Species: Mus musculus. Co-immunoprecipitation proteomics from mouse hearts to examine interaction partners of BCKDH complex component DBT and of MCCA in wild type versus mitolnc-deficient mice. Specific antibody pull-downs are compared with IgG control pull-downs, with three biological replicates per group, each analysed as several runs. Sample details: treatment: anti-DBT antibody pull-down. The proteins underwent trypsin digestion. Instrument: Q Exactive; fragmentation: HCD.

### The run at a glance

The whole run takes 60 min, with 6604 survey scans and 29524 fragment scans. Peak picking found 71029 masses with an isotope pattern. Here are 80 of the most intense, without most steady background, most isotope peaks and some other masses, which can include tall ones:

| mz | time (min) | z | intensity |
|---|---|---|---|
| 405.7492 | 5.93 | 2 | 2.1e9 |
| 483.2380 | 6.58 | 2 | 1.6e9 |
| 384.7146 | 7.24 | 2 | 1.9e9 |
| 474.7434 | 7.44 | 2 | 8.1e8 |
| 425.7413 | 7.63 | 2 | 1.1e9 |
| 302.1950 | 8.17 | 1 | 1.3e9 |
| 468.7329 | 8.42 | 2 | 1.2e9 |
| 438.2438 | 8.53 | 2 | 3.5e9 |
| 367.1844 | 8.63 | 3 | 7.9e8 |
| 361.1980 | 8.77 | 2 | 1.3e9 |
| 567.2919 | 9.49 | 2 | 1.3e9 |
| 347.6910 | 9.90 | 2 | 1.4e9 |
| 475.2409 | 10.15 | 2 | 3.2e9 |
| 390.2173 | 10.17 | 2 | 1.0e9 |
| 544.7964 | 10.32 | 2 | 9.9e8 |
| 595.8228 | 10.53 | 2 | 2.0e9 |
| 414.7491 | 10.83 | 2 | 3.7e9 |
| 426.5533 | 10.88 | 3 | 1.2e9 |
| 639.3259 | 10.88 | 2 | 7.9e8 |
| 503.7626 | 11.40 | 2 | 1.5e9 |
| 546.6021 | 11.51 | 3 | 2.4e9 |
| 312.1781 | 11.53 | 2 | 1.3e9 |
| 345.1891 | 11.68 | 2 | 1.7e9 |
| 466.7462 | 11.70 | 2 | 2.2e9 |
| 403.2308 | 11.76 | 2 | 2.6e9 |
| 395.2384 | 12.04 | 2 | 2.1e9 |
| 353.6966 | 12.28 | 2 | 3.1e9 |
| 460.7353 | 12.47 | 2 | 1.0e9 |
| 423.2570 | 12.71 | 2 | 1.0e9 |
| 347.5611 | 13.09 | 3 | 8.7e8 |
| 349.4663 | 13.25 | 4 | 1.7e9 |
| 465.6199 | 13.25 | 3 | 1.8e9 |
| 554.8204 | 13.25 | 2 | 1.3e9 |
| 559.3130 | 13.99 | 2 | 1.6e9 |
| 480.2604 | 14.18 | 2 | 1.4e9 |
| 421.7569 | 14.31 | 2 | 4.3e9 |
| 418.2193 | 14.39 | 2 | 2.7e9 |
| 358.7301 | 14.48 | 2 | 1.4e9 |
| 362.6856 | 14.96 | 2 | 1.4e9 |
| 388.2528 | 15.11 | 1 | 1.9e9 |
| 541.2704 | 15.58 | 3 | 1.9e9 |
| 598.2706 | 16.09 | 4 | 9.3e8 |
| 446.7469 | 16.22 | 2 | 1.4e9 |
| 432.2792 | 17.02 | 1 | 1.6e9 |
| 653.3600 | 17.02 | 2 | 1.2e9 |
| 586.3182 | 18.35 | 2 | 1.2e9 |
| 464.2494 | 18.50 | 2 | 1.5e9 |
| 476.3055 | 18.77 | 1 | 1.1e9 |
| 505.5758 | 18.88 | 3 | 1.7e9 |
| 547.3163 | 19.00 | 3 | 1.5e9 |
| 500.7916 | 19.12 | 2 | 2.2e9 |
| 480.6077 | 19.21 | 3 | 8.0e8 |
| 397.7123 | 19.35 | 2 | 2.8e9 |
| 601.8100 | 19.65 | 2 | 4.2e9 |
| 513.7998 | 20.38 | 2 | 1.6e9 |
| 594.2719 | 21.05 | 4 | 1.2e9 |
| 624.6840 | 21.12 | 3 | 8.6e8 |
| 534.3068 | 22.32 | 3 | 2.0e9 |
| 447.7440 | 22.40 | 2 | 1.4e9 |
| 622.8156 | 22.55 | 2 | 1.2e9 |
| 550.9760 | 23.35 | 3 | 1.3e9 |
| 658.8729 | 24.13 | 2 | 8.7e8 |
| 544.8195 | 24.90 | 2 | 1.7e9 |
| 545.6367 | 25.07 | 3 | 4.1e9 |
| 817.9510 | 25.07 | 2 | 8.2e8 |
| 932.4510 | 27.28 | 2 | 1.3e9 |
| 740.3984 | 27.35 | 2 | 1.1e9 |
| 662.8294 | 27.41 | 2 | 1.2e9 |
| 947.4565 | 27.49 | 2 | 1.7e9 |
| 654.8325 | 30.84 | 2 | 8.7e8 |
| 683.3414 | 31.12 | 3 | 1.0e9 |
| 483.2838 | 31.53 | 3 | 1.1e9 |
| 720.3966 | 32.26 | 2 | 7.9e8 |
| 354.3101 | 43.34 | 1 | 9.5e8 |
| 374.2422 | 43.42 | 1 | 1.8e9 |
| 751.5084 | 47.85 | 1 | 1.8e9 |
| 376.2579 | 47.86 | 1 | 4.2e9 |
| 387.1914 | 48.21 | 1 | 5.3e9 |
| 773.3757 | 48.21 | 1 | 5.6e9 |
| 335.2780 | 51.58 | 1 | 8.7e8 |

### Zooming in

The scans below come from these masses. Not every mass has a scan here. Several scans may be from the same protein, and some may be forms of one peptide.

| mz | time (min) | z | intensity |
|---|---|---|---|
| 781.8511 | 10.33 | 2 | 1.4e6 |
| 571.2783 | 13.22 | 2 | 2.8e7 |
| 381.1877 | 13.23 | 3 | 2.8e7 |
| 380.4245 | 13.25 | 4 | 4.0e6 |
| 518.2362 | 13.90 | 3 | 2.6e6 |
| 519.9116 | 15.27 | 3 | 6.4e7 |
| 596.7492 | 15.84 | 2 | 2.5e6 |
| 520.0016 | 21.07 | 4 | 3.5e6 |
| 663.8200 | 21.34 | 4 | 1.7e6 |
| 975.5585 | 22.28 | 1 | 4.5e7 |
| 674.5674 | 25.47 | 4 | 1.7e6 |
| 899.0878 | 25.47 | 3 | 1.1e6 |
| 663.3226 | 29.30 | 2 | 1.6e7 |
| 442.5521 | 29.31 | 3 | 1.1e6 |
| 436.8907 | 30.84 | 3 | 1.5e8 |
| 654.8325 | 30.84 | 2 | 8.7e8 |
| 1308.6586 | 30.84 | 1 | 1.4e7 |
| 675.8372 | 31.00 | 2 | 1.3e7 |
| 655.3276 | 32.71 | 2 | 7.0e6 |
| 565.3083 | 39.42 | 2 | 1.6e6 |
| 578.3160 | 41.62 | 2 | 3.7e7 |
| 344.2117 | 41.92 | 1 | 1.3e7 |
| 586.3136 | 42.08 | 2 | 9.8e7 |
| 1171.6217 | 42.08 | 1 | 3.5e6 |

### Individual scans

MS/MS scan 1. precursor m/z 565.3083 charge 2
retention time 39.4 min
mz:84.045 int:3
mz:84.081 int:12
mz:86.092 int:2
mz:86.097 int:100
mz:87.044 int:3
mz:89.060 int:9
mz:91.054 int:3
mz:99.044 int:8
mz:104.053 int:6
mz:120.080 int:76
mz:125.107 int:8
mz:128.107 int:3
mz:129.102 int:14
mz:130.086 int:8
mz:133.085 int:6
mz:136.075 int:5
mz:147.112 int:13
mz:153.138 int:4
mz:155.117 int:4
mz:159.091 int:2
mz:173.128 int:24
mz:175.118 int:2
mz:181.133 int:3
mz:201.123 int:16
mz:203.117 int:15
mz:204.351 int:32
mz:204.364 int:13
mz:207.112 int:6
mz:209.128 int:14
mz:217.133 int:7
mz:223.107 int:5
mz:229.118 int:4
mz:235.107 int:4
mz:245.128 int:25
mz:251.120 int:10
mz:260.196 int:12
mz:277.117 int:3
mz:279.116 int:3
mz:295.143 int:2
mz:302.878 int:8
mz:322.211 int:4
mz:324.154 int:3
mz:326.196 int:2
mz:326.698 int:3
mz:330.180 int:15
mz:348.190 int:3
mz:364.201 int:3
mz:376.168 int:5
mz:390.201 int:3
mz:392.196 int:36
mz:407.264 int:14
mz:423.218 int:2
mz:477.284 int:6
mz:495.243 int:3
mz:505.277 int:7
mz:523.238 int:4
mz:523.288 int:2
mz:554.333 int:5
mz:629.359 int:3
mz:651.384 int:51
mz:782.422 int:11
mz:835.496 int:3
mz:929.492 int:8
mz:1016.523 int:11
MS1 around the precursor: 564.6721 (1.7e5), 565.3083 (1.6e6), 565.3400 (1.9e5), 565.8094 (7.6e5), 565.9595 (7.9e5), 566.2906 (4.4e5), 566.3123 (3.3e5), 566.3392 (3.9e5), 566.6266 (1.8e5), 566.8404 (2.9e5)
Candidate: LSFMPFFLK
P(correct): 0.99
Source protein: Lipoamide acyltransferase component of branched-chain alpha-keto acid dehydrogenase complex, mitochondrial (Dbt, P53395)
Peak assignments: y1 = 147.112, y2 = 260.196, y3 = 407.264, y4 = 554.333, y5 = 651.384, y5^2 = 326.196, y6 = 782.422, y7 = 929.492, y8 = 1016.523, b2 = 201.123, b3 = 348.190, y1-H2O = 129.102, y1-NH3 = 130.086, b3-H2O = 330.180, a2 = 173.128, internal-SF-CO = 207.112, internal-PF-CO = 217.133, internal-SF = 235.107, internal-PF = 245.128, internal-FM-CO = 251.120, internal-FM = 279.116, internal-FF = 295.143, internal-FMP = 376.168, internal-PFF = 392.196, internal-PFFL = 505.277, internal-FMPF = 523.238, immonium K-NH3 = 84.081, immonium L/I = 86.097, immonium M = 104.053, immonium F = 120.080

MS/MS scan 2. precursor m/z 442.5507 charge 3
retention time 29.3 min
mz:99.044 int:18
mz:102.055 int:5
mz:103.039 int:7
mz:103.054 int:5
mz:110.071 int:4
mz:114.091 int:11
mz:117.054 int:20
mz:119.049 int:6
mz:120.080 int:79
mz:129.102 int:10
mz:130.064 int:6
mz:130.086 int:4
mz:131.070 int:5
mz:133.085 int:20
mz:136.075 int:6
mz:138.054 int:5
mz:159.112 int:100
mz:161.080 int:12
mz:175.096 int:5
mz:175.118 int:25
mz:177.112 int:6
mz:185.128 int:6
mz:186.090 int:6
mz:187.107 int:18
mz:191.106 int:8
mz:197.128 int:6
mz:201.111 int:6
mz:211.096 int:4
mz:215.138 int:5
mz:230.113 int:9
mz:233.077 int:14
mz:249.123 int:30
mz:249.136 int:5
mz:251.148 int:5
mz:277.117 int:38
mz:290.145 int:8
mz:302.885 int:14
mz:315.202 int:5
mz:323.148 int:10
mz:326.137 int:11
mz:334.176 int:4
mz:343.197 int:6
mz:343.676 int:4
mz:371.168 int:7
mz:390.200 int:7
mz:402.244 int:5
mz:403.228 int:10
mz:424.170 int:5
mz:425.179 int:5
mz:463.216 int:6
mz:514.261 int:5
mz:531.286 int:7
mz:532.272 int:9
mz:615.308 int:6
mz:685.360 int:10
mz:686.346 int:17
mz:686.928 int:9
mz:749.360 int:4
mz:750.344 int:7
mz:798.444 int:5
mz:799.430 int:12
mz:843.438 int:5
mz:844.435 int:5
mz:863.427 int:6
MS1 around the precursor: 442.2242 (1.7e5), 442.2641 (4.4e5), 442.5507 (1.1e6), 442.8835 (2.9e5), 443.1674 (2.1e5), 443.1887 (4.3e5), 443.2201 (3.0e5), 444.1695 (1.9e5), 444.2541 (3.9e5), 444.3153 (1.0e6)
Candidate: SVFEIAM[Oxidation]ELN[Deamidated]R
P(correct): 0.99
Source protein: Lipoamide acyltransferase component of branched-chain alpha-keto acid dehydrogenase complex, mitochondrial (Dbt, P53395)
Peak assignments: y1 = 175.118, y2 = 290.145, y3 = 403.228, y4 = 532.272, y6 = 750.344, y7 = 863.427, b2 = 187.107, b3 = 334.176, b4 = 463.216, y4-H2O = 514.261, y5-CH4SO = 615.308, y6-CH4SO = 686.346, y7-CH4SO = 799.430, a2 = 159.112, internal-FEI = 390.200, immonium E = 102.055, immonium F = 120.080

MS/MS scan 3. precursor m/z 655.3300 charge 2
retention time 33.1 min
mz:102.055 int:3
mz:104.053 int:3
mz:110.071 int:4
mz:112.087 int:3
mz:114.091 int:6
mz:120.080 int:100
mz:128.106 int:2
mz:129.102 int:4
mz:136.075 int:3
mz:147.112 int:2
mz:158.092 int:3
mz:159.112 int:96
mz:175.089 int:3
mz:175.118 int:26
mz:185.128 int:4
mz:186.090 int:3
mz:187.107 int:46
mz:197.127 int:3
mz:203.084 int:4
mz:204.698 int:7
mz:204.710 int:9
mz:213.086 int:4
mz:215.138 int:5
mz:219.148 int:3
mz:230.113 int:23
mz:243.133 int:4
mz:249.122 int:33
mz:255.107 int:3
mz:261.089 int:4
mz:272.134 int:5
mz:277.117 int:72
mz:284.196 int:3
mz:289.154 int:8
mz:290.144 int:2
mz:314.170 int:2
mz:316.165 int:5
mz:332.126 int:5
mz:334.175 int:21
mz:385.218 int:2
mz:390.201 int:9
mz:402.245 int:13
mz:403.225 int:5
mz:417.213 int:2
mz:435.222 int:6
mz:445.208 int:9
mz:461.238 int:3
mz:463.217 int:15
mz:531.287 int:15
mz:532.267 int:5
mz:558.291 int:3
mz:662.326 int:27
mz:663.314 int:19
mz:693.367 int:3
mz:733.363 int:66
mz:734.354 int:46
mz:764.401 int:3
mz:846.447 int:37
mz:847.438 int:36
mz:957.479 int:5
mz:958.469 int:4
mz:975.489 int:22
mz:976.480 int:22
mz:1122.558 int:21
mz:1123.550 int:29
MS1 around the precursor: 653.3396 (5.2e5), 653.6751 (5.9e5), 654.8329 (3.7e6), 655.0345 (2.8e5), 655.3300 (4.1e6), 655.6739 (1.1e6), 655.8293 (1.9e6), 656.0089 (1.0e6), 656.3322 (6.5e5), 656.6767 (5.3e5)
Candidate: SVFEIAMELNR as its M+1 isotope
P(correct): 0.90
Source protein: Lipoamide acyltransferase component of branched-chain alpha-keto acid dehydrogenase complex, mitochondrial (Dbt, P53395)
Peak assignments: y1 = 175.118, y3 = 402.245, y4 = 531.287, y5 = 662.326, y6 = 733.363, y7 = 846.447, y8 = 975.489, y9 = 1122.558, b2 = 187.107, b3 = 334.175, b4 = 463.217, y1-NH3 = 158.092, y2-NH3 = 272.134, y3-NH3 = 385.218, y8-H2O = 957.479, y8-NH3 = 958.469, b3-H2O = 316.165, b4-H2O = 445.208, b5-H2O = 558.291, a2 = 159.112, a4 = 435.222, internal-AM-CO = 175.089, internal-IA = 185.128, internal-AM = 203.084, internal-EI-CO = 215.138, internal-EI = 243.133, internal-FE-CO = 249.122, internal-ME = 261.089, internal-FE = 277.117, internal-EIA = 314.170, internal-AME = 332.126, internal-FEI = 390.201, internal-FEIA = 461.238, immonium E = 102.055, immonium M = 104.053, immonium R-NH3 = 112.087, immonium F = 120.080

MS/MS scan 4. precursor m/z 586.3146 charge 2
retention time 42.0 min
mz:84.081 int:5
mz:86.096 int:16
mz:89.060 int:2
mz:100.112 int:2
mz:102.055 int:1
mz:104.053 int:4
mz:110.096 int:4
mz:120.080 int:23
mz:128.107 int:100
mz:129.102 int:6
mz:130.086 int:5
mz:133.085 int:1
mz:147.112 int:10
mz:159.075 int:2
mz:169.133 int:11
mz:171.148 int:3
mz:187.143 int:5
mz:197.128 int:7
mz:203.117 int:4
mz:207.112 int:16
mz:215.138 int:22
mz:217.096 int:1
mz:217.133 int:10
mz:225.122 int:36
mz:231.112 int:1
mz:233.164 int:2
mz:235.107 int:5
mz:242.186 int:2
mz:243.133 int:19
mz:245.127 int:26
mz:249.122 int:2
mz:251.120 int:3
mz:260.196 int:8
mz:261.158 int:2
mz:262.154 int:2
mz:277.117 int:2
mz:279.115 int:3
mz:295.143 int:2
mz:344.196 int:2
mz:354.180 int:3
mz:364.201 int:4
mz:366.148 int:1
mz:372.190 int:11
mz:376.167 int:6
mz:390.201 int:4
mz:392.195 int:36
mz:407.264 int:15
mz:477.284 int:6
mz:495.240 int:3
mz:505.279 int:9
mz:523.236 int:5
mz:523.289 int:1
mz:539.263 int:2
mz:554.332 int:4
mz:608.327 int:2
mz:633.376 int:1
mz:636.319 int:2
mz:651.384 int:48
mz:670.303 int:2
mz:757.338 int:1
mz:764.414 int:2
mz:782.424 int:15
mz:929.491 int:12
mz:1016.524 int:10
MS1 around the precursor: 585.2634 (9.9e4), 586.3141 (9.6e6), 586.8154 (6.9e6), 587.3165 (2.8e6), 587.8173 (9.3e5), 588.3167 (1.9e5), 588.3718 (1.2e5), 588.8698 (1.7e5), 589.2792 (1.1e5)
Relative to scan 1, this peptide measures about 42.01 Da heavier. Recurring here: that scan's y1, y2, y3, y4, y5, y6, y7 and y8. Shifted by that mass: scan 1's b2 to 243.133, b3 to 390.201.
Candidate: [Acetyl]-LSFMPFFLK
P(correct): 0.90
Source protein: Lipoamide acyltransferase component of branched-chain alpha-keto acid dehydrogenase complex, mitochondrial (Dbt, P53395)
Peak assignments: y1 = 147.112, y2 = 260.196, y3 = 407.264, y4 = 554.332, y5 = 651.384, y6 = 782.424, y7 = 929.491, y8 = 1016.524, b2 = 243.133, b3 = 390.201, y1-H2O = 129.102, y1-NH3 = 130.086, y2-H2O = 242.186, b2-H2O = 225.122, b3-H2O = 372.190, a1 = 128.107, a2 = 215.138, internal-SF-CO = 207.112, internal-SF-H2O = 217.096, internal-PF-CO = 217.133, internal-FL-CO = 233.164, internal-SF = 235.107, internal-PF = 245.127, internal-FM-CO = 251.120, internal-FL = 261.158, internal-FM = 279.115, internal-FF = 295.143, internal-SFM = 366.148, internal-FMP = 376.167, internal-PFF = 392.195, internal-PFFL = 505.279, internal-FMPF = 523.236, immonium K-NH3 = 84.081, immonium L/I = 86.096, immonium M = 104.053, immonium F = 120.080

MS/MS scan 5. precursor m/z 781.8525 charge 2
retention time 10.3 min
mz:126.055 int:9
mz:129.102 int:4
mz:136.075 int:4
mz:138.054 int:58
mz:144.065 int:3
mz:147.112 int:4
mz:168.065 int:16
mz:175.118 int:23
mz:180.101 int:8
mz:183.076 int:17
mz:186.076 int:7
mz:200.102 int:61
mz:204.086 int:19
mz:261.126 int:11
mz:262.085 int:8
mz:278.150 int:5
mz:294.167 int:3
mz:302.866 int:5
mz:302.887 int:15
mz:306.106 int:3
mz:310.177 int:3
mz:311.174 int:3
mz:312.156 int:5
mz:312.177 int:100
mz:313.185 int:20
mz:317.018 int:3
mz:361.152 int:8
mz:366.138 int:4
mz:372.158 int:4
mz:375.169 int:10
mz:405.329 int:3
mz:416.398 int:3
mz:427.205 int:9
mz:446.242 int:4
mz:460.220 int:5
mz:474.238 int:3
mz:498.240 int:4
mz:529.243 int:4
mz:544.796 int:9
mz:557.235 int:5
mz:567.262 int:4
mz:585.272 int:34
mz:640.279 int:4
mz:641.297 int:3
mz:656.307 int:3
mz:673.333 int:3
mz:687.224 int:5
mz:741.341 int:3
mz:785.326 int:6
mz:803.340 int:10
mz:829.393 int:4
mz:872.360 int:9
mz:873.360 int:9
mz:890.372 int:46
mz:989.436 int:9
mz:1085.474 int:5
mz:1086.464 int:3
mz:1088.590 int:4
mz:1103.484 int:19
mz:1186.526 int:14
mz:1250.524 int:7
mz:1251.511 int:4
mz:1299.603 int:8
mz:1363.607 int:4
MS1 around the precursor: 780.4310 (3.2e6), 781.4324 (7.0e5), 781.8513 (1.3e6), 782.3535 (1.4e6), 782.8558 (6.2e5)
Candidate: AQIM[Oxidation]NVSW[Dioxidation]SADHR
P(correct): 0.90
Source protein: Lipoamide acyltransferase component of branched-chain alpha-keto acid dehydrogenase complex, mitochondrial (Dbt, P53395)
Peak assignments: y1 = 175.118, y2 = 312.177, y3 = 427.205, y4 = 498.240, y5 = 585.272, y6 = 803.340, y7 = 890.372, y8 = 989.436, y9 = 1103.484, y10 = 1250.524, y11 = 1363.607, b2 = 200.102, b3 = 313.185, b4 = 460.220, b6 = 673.333, y2-H2O = 294.167, y5-H2O = 567.262, y6-H2O = 785.326, y7-H2O = 872.360, y9-H2O = 1085.474, y9-NH3 = 1086.464, y10-CH4SO = 1186.526, y11-CH4SO = 1299.603, b2-NH3 = 183.076, b5-NH3 = 557.235, b6-NH3 = 656.307, internal-IM[Oxidation] = 261.126, internal-M[Oxidation]N = 262.085, internal-SW[Dioxidation] = 306.106, internal-M[Oxidation]NV = 361.152, internal-IM[Oxidation]N = 375.169, internal-IM[Oxidation]NV = 474.238, y7-H2O iso1 = 873.360

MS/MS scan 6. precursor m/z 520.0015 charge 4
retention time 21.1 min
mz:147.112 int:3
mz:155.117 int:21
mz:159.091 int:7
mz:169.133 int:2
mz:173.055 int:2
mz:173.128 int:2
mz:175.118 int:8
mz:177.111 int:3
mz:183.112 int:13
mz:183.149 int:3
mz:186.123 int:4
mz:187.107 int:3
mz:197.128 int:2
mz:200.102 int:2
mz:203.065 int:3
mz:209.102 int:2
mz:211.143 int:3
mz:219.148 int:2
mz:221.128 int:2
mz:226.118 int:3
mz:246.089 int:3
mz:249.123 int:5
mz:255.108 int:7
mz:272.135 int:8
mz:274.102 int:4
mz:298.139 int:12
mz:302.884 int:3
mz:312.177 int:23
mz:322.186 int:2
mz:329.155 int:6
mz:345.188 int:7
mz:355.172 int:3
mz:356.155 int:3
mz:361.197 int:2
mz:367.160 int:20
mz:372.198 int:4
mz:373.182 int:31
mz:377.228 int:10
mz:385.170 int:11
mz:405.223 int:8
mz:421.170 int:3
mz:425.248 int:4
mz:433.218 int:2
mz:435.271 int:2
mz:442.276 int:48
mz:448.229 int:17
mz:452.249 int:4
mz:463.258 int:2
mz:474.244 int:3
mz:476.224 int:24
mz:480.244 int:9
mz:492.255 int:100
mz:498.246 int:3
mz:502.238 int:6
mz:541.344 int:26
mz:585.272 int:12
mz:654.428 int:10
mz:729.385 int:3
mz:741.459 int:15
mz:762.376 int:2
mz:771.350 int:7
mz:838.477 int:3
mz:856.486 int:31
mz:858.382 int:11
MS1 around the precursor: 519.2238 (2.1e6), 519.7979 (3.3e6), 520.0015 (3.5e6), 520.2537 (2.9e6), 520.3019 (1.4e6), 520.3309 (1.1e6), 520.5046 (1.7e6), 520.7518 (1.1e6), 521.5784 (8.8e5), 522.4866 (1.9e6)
Against scan 5, this peptide measures about 514.29 Da heavier. Recurring here: that scan's y1, y2 and y5.
Candidate: GDVYKAQIMNVSWSADHR
P(correct): 0.90
Source protein: Lipoamide acyltransferase component of branched-chain alpha-keto acid dehydrogenase complex, mitochondrial (Dbt, P53395)
Peak assignments: y1 = 175.118, y2 = 312.177, y5 = 585.272, y6 = 771.350, y7 = 858.382, b2 = 173.055, b7 = 762.376, b7-NH3^2 = 373.182, immonium W = 159.091

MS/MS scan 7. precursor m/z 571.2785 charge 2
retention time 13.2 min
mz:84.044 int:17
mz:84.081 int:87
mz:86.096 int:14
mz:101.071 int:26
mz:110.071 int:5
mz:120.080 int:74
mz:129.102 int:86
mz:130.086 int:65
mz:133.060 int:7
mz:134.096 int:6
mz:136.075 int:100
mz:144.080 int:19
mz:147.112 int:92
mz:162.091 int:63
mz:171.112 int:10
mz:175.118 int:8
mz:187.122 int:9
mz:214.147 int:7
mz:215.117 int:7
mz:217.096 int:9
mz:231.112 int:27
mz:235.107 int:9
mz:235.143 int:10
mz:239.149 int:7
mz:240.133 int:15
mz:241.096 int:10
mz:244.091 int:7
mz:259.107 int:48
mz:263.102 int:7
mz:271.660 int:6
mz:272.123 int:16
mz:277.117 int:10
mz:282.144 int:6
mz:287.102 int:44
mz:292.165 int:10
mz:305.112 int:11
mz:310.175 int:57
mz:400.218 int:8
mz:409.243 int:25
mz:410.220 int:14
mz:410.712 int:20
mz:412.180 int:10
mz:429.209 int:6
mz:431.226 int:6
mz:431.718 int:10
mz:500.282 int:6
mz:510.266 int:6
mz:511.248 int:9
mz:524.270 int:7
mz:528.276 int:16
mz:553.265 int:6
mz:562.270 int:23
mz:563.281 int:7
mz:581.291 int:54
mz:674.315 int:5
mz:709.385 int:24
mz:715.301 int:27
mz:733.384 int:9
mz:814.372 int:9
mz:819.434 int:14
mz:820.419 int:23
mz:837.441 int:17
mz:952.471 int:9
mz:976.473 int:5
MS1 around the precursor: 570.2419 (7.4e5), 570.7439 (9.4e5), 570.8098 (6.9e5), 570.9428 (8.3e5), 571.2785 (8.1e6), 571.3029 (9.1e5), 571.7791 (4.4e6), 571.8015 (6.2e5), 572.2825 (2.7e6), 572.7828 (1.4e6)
Candidate: [Acetyl]-FDQKGDVYK
P(correct): 0.90
Source protein: Lipoamide acyltransferase component of branched-chain alpha-keto acid dehydrogenase complex, mitochondrial (Dbt, P53395)
Peak assignments: y1 = 147.112, y2 = 310.175, y3 = 409.243, y4 = 524.270, y5 = 581.291, y6 = 709.385, y7 = 837.441, y8 = 952.471, b2 = 305.112, y1-H2O = 129.102, y1-NH3 = 130.086, y2-H2O = 292.165, y5-H2O = 563.281, y5-H2O^2 = 282.144, y7-H2O = 819.434, y7-NH3 = 820.419, y7-H2O^2 = 410.220, y7-NH3^2 = 410.712, b2-H2O = 287.102, b6-H2O = 715.301, b7-H2O = 814.372, a1 = 162.091, a2 = 277.117, precursor-H2O^2 = 562.270, internal-DQ = 244.091, internal-GDV = 272.123, internal-KGDV = 400.218, internal-DQKG = 429.209, immonium Q-NH3 = 84.044, immonium K-NH3 = 84.081, immonium Q = 101.071, immonium F = 120.080, immonium Y = 136.075

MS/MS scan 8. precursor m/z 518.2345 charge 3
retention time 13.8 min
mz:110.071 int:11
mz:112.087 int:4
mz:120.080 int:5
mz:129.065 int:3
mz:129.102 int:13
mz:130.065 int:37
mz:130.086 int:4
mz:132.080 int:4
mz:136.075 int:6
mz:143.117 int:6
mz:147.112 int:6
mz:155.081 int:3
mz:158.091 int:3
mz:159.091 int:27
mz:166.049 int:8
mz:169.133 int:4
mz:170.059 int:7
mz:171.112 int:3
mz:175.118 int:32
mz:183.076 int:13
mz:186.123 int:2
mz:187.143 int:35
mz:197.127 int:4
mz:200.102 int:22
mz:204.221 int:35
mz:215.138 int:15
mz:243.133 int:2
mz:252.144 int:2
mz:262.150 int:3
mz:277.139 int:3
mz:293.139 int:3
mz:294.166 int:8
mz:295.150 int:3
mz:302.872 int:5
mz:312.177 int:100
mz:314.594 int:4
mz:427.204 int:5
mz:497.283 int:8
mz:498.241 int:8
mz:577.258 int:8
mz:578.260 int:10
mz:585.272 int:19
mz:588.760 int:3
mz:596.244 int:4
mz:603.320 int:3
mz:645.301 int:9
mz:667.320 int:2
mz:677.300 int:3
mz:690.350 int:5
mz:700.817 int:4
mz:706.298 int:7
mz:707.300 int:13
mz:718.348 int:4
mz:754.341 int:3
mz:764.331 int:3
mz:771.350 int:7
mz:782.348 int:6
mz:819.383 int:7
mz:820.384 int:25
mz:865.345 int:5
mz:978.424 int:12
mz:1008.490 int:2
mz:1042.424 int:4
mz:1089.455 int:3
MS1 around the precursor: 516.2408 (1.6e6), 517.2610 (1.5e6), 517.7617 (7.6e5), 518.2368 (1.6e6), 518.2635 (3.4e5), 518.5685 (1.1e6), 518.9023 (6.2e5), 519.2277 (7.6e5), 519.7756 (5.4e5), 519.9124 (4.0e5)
Candidate: unidentified

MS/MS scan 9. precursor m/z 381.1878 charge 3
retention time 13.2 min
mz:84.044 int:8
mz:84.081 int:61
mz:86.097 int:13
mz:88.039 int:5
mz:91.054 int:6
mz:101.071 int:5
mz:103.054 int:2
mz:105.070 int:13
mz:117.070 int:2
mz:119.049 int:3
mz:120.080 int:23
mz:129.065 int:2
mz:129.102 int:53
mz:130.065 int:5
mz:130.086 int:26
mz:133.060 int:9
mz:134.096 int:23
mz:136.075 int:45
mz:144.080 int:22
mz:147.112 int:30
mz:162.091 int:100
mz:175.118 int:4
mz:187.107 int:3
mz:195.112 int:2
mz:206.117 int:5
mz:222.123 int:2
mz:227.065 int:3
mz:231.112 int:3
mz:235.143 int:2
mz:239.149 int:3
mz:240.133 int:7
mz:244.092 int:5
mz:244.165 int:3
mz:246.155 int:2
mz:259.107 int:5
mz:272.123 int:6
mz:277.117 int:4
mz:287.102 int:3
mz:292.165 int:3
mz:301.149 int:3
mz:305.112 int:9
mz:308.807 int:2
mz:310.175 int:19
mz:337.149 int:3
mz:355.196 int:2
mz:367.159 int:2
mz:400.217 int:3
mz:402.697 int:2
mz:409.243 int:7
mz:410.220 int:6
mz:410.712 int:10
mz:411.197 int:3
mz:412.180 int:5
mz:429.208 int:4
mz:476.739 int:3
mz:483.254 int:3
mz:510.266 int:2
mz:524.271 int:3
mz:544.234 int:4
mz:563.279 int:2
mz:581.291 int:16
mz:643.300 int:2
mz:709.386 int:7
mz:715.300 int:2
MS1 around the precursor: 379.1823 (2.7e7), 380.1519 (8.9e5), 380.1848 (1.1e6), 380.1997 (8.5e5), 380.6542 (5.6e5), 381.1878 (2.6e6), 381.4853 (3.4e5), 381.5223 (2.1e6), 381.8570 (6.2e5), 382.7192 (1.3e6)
The same neutral mass as scan 7, in a different charge state and at about the same time. The peaks in common include scan 7's b2, y1, y2, y3, y4, y5 and y6.
Candidate: [Acetyl]-FDQKGDVYK
P(correct): 0.85
Source protein: Lipoamide acyltransferase component of branched-chain alpha-keto acid dehydrogenase complex, mitochondrial (Dbt, P53395)
Peak assignments: y1 = 147.112, y2 = 310.175, y3 = 409.243, y4 = 524.271, y5 = 581.291, y6 = 709.386, y6^2 = 355.196, y8^2 = 476.739, b2 = 305.112, b6^2 = 367.159, y1-H2O = 129.102, y1-NH3 = 130.086, y2-H2O = 292.165, y5-H2O = 563.279, y7-H2O^2 = 410.220, y7-NH3^2 = 410.712, b2-H2O = 287.102, b4-NH3 = 544.234, b6-H2O = 715.300, a1 = 162.091, a2 = 277.117, internal-DQ = 244.092, internal-GDV = 272.123, internal-KGD = 301.149, internal-KGDV = 400.217, internal-DQKG = 429.208, immonium Q-NH3 = 84.044, immonium K-NH3 = 84.081, immonium D = 88.039, immonium Q = 101.071, immonium F = 120.080, immonium Y = 136.075

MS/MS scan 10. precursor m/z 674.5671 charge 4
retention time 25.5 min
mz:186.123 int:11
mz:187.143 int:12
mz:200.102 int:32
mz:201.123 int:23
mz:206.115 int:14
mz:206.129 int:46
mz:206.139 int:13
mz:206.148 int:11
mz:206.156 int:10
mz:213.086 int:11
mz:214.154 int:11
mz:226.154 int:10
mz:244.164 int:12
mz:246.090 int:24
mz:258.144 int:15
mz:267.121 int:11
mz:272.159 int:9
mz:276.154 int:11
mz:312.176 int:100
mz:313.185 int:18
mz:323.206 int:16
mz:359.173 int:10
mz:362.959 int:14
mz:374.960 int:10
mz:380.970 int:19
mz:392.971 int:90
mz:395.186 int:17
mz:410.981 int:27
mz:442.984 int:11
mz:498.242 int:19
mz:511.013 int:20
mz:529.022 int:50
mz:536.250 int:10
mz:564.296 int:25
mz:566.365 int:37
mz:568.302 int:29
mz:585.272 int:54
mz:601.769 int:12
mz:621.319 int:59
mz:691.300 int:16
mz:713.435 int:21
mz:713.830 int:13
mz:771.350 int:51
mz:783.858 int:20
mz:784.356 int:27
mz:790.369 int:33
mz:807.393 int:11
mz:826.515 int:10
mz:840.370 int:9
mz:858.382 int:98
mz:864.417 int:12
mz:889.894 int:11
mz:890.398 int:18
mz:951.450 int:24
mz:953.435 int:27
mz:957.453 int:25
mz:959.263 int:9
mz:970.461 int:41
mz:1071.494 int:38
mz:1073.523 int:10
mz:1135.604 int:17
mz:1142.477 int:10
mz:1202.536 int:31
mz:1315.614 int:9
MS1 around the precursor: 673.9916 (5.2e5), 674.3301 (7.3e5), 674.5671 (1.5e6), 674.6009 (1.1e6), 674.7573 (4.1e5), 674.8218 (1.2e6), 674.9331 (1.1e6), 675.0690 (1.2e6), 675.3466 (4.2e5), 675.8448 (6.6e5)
Relative to scan 6, this peptide measures about 618.26 Da heavier. Shared peaks include scan 6's y2, y5, y6 and y7.
Candidate: FDQKGDVYK[Succinyl]AQIMNVSWSADHR
P(correct): 0.90
Source protein: Lipoamide acyltransferase component of branched-chain alpha-keto acid dehydrogenase complex, mitochondrial (Dbt, P53395)
Peak assignments: y2 = 312.176, y4 = 498.242, y5 = 585.272, y6 = 771.350, y7 = 858.382, y8 = 957.453, y9 = 1071.494, y9^2 = 536.250, y10 = 1202.536, y10^2 = 601.769, y11 = 1315.614, b6 = 691.300, b7 = 790.369, b8 = 953.435, y7-H2O = 840.370, y12-NH3^2 = 713.830, internal-AQI = 313.185, internal-IMN = 359.173

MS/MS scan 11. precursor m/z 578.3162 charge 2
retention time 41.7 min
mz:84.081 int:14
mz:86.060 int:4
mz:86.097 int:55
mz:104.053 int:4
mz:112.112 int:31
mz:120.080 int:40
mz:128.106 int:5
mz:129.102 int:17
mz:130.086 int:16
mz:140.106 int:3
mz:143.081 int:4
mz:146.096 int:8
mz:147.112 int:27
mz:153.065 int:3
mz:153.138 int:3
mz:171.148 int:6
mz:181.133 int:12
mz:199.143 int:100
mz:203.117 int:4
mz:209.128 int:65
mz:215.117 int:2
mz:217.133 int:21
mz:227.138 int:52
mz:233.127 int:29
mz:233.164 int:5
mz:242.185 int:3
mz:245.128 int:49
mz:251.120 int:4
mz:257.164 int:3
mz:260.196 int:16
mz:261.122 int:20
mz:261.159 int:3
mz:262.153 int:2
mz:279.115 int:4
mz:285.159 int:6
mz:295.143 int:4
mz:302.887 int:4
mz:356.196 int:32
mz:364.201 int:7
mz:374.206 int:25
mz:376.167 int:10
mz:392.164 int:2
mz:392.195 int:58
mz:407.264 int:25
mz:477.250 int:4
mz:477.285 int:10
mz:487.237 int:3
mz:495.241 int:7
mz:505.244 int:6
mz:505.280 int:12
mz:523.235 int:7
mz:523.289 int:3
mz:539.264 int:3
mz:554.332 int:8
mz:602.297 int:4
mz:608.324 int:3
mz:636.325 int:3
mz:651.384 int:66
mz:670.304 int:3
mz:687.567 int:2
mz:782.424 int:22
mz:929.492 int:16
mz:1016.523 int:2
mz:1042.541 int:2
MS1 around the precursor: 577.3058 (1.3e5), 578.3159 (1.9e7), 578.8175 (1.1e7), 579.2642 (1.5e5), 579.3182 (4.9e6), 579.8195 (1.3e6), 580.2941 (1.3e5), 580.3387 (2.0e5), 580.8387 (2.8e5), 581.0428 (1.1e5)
Compared with scan 1, this peptide measures about 26.02 Da heavier. Shared peaks include scan 1's y1, y2, y3, y4, y5, y6, y7 and y8. Moved by the same mass: scan 1's b2 to 227.138, b3 to 374.206.
Candidate: [Delta:H(2)C(2)]-LSFMPFFLK
P(correct): 0.90
Source protein: Lipoamide acyltransferase component of branched-chain alpha-keto acid dehydrogenase complex, mitochondrial (Dbt, P53395)
Peak assignments: y1 = 147.112, y2 = 260.196, y3 = 407.264, y4 = 554.332, y5 = 651.384, y6 = 782.424, y7 = 929.492, y8 = 1016.523, b1 = 140.106, b2 = 227.138, b3 = 374.206, b4 = 505.244, b5 = 602.297, y1-H2O = 129.102, y1-NH3 = 130.086, y2-H2O = 242.185, b2-H2O = 209.128, b3-H2O = 356.196, b4-H2O = 487.237, a1 = 112.112, a2 = 199.143, a4 = 477.250, internal-PF-CO = 217.133, internal-FL-CO = 233.164, internal-PF = 245.128, internal-FM-CO = 251.120, internal-FL = 261.159, internal-FM = 279.115, internal-FF = 295.143, internal-FMP = 376.167, internal-PFF = 392.195, internal-PFFL = 505.280, internal-FMPF = 523.235, immonium K-NH3 = 84.081, immonium L/I = 86.097, immonium M = 104.053, immonium F = 120.080

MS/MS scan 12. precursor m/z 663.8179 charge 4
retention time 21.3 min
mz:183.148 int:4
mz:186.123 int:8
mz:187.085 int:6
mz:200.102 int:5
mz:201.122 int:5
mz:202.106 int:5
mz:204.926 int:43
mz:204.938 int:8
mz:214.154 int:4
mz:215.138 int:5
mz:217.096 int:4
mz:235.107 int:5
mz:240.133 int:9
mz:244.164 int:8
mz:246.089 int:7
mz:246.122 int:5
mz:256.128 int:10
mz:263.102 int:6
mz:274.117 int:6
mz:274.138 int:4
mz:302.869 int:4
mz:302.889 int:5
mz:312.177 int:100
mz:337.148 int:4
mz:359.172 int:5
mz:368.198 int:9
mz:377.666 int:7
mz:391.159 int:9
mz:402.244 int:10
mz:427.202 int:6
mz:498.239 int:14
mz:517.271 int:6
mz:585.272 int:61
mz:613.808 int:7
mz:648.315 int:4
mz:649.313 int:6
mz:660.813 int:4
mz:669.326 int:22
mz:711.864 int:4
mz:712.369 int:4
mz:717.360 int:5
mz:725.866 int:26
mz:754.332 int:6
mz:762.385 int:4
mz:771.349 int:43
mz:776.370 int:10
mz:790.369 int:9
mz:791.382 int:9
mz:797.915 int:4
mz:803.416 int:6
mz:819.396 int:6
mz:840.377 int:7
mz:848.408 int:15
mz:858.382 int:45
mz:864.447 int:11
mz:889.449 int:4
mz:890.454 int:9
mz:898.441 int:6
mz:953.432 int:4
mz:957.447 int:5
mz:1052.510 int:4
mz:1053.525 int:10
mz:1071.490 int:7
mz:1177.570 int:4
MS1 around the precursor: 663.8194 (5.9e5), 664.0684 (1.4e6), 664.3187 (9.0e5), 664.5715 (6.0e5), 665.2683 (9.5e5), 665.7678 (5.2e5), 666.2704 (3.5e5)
Relative to scan 10, the neutral mass is about 43.00 Da lighter. Recurring here: that scan's b8, y2, y4, y5, y6, y7, y8 and y9.
Candidate: FDQKGDVYK[Carbamidomethyl]AQIMNVSWSADHR
P(correct): 0.70
Source protein: Lipoamide acyltransferase component of branched-chain alpha-keto acid dehydrogenase complex, mitochondrial (Dbt, P53395), if the peptide is right
Peak assignments: y2 = 312.177, y3 = 427.202, y4 = 498.239, y5 = 585.272, y6 = 771.349, y7 = 858.382, y8 = 957.447, y9 = 1071.490, b2 = 263.102, b3 = 391.159, b7 = 790.369, b8 = 953.432, b11^2 = 669.326, b12^2 = 725.866, b13^2 = 791.382, b14^2 = 848.408, y6-NH3^2 = 377.666, y7-H2O = 840.377, b6-H2O^2 = 337.148, b11-NH3^2 = 660.813, b12-NH3^2 = 717.360, a2 = 235.107, internal-KG = 186.123, internal-AQ = 200.102, internal-MN = 246.089, internal-SW-CO = 246.122, internal-SW = 274.117, internal-IMN = 359.172

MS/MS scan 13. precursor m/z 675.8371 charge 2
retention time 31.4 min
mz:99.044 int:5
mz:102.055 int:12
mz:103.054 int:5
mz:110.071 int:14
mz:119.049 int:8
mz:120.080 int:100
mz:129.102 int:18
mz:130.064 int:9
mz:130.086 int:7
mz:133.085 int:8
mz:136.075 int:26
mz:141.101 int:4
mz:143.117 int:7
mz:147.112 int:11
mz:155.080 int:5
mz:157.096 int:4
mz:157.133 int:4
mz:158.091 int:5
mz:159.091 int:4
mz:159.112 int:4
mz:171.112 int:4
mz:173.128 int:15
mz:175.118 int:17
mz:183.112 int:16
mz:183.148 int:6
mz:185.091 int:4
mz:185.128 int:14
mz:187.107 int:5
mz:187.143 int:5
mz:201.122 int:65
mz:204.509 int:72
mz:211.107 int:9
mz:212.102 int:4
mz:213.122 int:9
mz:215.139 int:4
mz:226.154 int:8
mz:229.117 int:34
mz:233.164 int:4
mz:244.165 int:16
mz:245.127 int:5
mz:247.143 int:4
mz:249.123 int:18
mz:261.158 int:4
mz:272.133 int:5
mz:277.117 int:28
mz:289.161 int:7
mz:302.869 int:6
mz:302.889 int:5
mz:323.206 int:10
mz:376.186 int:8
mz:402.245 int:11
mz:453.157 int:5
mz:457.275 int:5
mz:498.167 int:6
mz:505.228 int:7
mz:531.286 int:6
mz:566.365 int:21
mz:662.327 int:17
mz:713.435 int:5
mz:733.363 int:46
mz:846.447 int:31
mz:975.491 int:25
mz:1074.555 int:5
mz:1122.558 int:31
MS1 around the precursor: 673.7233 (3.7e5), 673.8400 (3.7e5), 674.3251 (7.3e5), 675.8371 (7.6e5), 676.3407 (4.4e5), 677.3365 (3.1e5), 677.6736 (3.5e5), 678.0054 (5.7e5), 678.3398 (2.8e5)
Candidate: [Acetyl]-SVFEIAMELNR
P(correct): 0.85
Source protein: Lipoamide acyltransferase component of branched-chain alpha-keto acid dehydrogenase complex, mitochondrial (Dbt, P53395)
Peak assignments: y1 = 175.118, y2 = 289.161, y3 = 402.245, y4 = 531.286, y5 = 662.327, y6 = 733.363, y7 = 846.447, y8 = 975.491, y9 = 1122.558, b2 = 229.117, b3 = 376.186, b4 = 505.228, y1-NH3 = 158.091, y2-NH3 = 272.133, b2-H2O = 211.107, a1 = 102.055, a2 = 201.122, internal-IA-CO = 157.133, internal-IA = 185.128, internal-VF = 247.143, internal-FE-CO = 249.123, internal-FE = 277.117, immonium F = 120.080

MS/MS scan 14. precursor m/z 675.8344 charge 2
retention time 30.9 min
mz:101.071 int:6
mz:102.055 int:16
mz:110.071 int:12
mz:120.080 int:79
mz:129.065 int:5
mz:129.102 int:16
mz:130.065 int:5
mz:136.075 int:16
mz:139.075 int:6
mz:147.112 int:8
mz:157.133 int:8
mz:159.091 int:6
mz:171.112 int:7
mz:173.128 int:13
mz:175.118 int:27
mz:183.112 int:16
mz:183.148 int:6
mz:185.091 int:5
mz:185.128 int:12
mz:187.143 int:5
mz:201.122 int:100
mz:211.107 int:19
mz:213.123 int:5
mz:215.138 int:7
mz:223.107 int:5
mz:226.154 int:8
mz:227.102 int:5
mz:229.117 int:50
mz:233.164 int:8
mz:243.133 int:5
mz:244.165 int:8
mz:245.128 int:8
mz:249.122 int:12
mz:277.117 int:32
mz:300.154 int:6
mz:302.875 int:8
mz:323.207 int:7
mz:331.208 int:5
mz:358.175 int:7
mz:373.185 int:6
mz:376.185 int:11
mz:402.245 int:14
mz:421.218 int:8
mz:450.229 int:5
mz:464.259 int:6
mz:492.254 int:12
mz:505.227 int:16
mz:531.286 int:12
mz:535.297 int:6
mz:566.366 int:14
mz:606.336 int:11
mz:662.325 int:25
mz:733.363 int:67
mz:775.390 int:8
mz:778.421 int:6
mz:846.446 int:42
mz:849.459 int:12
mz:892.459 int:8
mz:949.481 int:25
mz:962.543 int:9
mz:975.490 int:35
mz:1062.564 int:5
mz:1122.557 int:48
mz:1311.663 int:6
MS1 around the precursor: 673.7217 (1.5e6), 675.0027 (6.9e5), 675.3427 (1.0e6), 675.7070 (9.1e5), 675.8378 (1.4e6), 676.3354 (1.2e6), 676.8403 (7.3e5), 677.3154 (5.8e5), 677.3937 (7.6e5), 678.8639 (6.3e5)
The same precursor as scan 13. Recurring here: that scan's y1, y3, y4, y5, y6, y7, y8 and y9.
Candidate: [Acetyl]-SVFEIAMELNR
P(correct): 0.80
Source protein: Lipoamide acyltransferase component of branched-chain alpha-keto acid dehydrogenase complex, mitochondrial (Dbt, P53395), if the peptide is right
Peak assignments: y1 = 175.118, y3 = 402.245, y4 = 531.286, y5 = 662.325, y6 = 733.363, y7 = 846.446, y8 = 975.490, y9 = 1122.557, b2 = 229.117, b3 = 376.185, b4 = 505.227, b2-H2O = 211.107, b3-H2O = 358.175, a1 = 102.055, a2 = 201.122, internal-IA-CO = 157.133, internal-IA = 185.128, internal-EI-CO = 215.138, internal-EI = 243.133, internal-FE-CO = 249.122, internal-FE = 277.117, immonium F = 120.080

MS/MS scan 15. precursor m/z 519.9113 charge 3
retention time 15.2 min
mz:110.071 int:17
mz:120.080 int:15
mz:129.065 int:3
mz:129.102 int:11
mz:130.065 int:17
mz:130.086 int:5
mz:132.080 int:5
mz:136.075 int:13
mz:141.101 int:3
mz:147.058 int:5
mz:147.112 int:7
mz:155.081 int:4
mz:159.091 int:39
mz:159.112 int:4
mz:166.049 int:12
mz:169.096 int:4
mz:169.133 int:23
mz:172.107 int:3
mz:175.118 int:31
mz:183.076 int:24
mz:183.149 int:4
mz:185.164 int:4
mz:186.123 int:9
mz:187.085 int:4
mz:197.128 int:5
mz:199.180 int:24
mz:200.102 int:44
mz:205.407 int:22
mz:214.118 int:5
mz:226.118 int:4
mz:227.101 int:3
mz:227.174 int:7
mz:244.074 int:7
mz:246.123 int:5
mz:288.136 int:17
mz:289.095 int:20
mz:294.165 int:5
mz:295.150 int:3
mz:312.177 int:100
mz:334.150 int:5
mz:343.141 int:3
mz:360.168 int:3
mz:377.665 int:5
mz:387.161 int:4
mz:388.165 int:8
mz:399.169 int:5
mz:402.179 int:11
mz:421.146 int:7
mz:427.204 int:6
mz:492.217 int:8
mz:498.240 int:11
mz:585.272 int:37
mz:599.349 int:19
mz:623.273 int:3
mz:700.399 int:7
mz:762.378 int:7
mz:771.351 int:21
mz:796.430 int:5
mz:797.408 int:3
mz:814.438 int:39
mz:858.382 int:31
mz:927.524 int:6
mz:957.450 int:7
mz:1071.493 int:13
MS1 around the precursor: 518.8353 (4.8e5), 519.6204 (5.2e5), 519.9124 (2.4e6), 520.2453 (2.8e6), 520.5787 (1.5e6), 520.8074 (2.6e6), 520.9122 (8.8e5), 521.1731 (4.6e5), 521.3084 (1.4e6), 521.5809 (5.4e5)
Candidate: not identified

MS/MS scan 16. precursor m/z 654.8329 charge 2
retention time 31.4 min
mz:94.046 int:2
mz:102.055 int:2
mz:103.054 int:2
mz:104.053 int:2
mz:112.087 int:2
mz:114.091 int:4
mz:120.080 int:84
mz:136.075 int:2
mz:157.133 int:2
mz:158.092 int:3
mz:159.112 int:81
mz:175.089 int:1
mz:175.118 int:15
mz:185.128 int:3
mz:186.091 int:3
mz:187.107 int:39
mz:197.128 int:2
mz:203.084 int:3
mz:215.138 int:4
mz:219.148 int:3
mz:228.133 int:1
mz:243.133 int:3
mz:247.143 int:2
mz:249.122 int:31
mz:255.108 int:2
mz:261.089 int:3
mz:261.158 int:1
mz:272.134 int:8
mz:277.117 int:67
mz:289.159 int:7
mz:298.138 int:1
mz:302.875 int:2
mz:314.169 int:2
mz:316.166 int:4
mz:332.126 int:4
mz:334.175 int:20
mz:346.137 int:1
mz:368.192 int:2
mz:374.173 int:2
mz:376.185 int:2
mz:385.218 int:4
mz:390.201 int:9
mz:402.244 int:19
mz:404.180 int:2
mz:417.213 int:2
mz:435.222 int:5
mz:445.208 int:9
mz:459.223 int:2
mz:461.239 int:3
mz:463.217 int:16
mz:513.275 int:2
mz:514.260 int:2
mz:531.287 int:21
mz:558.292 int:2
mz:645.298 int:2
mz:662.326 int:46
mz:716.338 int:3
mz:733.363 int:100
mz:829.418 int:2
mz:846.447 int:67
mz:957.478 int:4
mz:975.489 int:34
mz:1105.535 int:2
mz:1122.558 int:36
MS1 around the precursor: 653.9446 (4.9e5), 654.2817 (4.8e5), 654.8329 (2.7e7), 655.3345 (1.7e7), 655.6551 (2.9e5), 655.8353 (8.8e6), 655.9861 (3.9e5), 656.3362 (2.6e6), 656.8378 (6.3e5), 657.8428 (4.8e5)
Compared with scan 13, the neutral mass is about 42.01 Da lighter. Shared peaks include scan 13's y2, y3, y4, y5, y6, y7, y8 and y9. Shifted by that mass: scan 13's b2 to 187.107, b3 to 334.175, b4 to 463.217.
Candidate: SVFEIAMELNR
P(correct): 0.99
Source protein: Lipoamide acyltransferase component of branched-chain alpha-keto acid dehydrogenase complex, mitochondrial (Dbt, P53395)
Peak assignments: y1 = 175.118, y2 = 289.159, y3 = 402.244, y4 = 531.287, y5 = 662.326, y6 = 733.363, y7 = 846.447, y8 = 975.489, y9 = 1122.558, b2 = 187.107, b3 = 334.175, b4 = 463.217, y1-NH3 = 158.092, y2-NH3 = 272.134, y3-NH3 = 385.218, y4-H2O = 513.275, y4-NH3 = 514.260, y5-NH3 = 645.298, y6-NH3 = 716.338, y7-NH3 = 829.418, y8-H2O = 957.478, y9-NH3 = 1105.535, b3-H2O = 316.166, b4-H2O = 445.208, b5-H2O = 558.292, a2 = 159.112, a4 = 435.222, internal-IA-CO = 157.133, internal-AM-CO = 175.089, internal-IA = 185.128, internal-AM = 203.084, internal-EI-CO = 215.138, internal-VF-CO = 219.148, internal-LN = 228.133, internal-EI = 243.133, internal-VF = 247.143, internal-FE-CO = 249.122, internal-ME = 261.089, internal-FE = 277.117, internal-EIA = 314.169, internal-AME = 332.126, internal-MEL = 374.173, internal-VFE = 376.185, internal-FEI = 390.201, internal-FEIA = 461.239, immonium E = 102.055, immonium M = 104.053, immonium R-NH3 = 112.087, immonium F = 120.080

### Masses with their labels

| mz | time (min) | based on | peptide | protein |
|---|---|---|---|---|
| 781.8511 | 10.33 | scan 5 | AQIM[Oxidation]NVSW[Dioxidation]SADHR | Dbt |
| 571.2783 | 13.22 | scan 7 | [Acetyl]-FDQKGDVYK | Dbt |
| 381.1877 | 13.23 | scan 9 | [Acetyl]-FDQKGDVYK | Dbt |
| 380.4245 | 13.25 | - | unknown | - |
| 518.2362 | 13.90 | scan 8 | unknown | - |
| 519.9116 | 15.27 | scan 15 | unknown | - |
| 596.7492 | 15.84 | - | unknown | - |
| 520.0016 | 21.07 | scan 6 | GDVYKAQIMNVSWSADHR | Dbt |
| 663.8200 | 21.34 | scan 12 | FDQKGDVYK[Carbamidomethyl]AQIMNVSWSADHR (uncertain) | Dbt, if the peptide is right |
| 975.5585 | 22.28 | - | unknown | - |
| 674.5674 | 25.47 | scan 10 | FDQKGDVYK[Succinyl]AQIMNVSWSADHR | Dbt |
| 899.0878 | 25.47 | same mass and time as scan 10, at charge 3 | FDQKGDVYK[Succinyl]AQIMNVSWSADHR | Dbt |
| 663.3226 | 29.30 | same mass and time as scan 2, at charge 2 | SVFEIAM[Oxidation]ELN[Deamidated]R | Dbt |
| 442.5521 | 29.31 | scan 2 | SVFEIAM[Oxidation]ELN[Deamidated]R | Dbt |
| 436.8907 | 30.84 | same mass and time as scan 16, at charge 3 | SVFEIAMELNR | Dbt |
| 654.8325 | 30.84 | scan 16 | SVFEIAMELNR | Dbt |
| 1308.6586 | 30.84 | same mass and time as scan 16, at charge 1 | SVFEIAMELNR | Dbt |
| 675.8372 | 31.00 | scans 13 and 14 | [Acetyl]-SVFEIAMELNR | Dbt |
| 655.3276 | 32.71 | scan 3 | SVFEIAMELNR as its M+1 isotope | Dbt |
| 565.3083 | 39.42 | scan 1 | LSFMPFFLK | Dbt |
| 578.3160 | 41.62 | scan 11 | [Delta:H(2)C(2)]-LSFMPFFLK | Dbt |
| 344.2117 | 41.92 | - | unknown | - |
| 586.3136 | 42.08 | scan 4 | [Acetyl]-LSFMPFFLK | Dbt |
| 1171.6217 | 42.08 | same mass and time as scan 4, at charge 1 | [Acetyl]-LSFMPFFLK | Dbt |

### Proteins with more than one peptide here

- Scans 1, 2, 3, 4, 5, 6, 7, 9, 10, 11, 13 and 16: 6 peptides of Lipoamide acyltransferase component of branched-chain alpha-keto acid dehydrogenase complex, mitochondrial (Dbt, P53395). These scans cover residues 305-313, 366-376 and 432-453 of its 482 residues. Scans 12 and 14 may belong here too.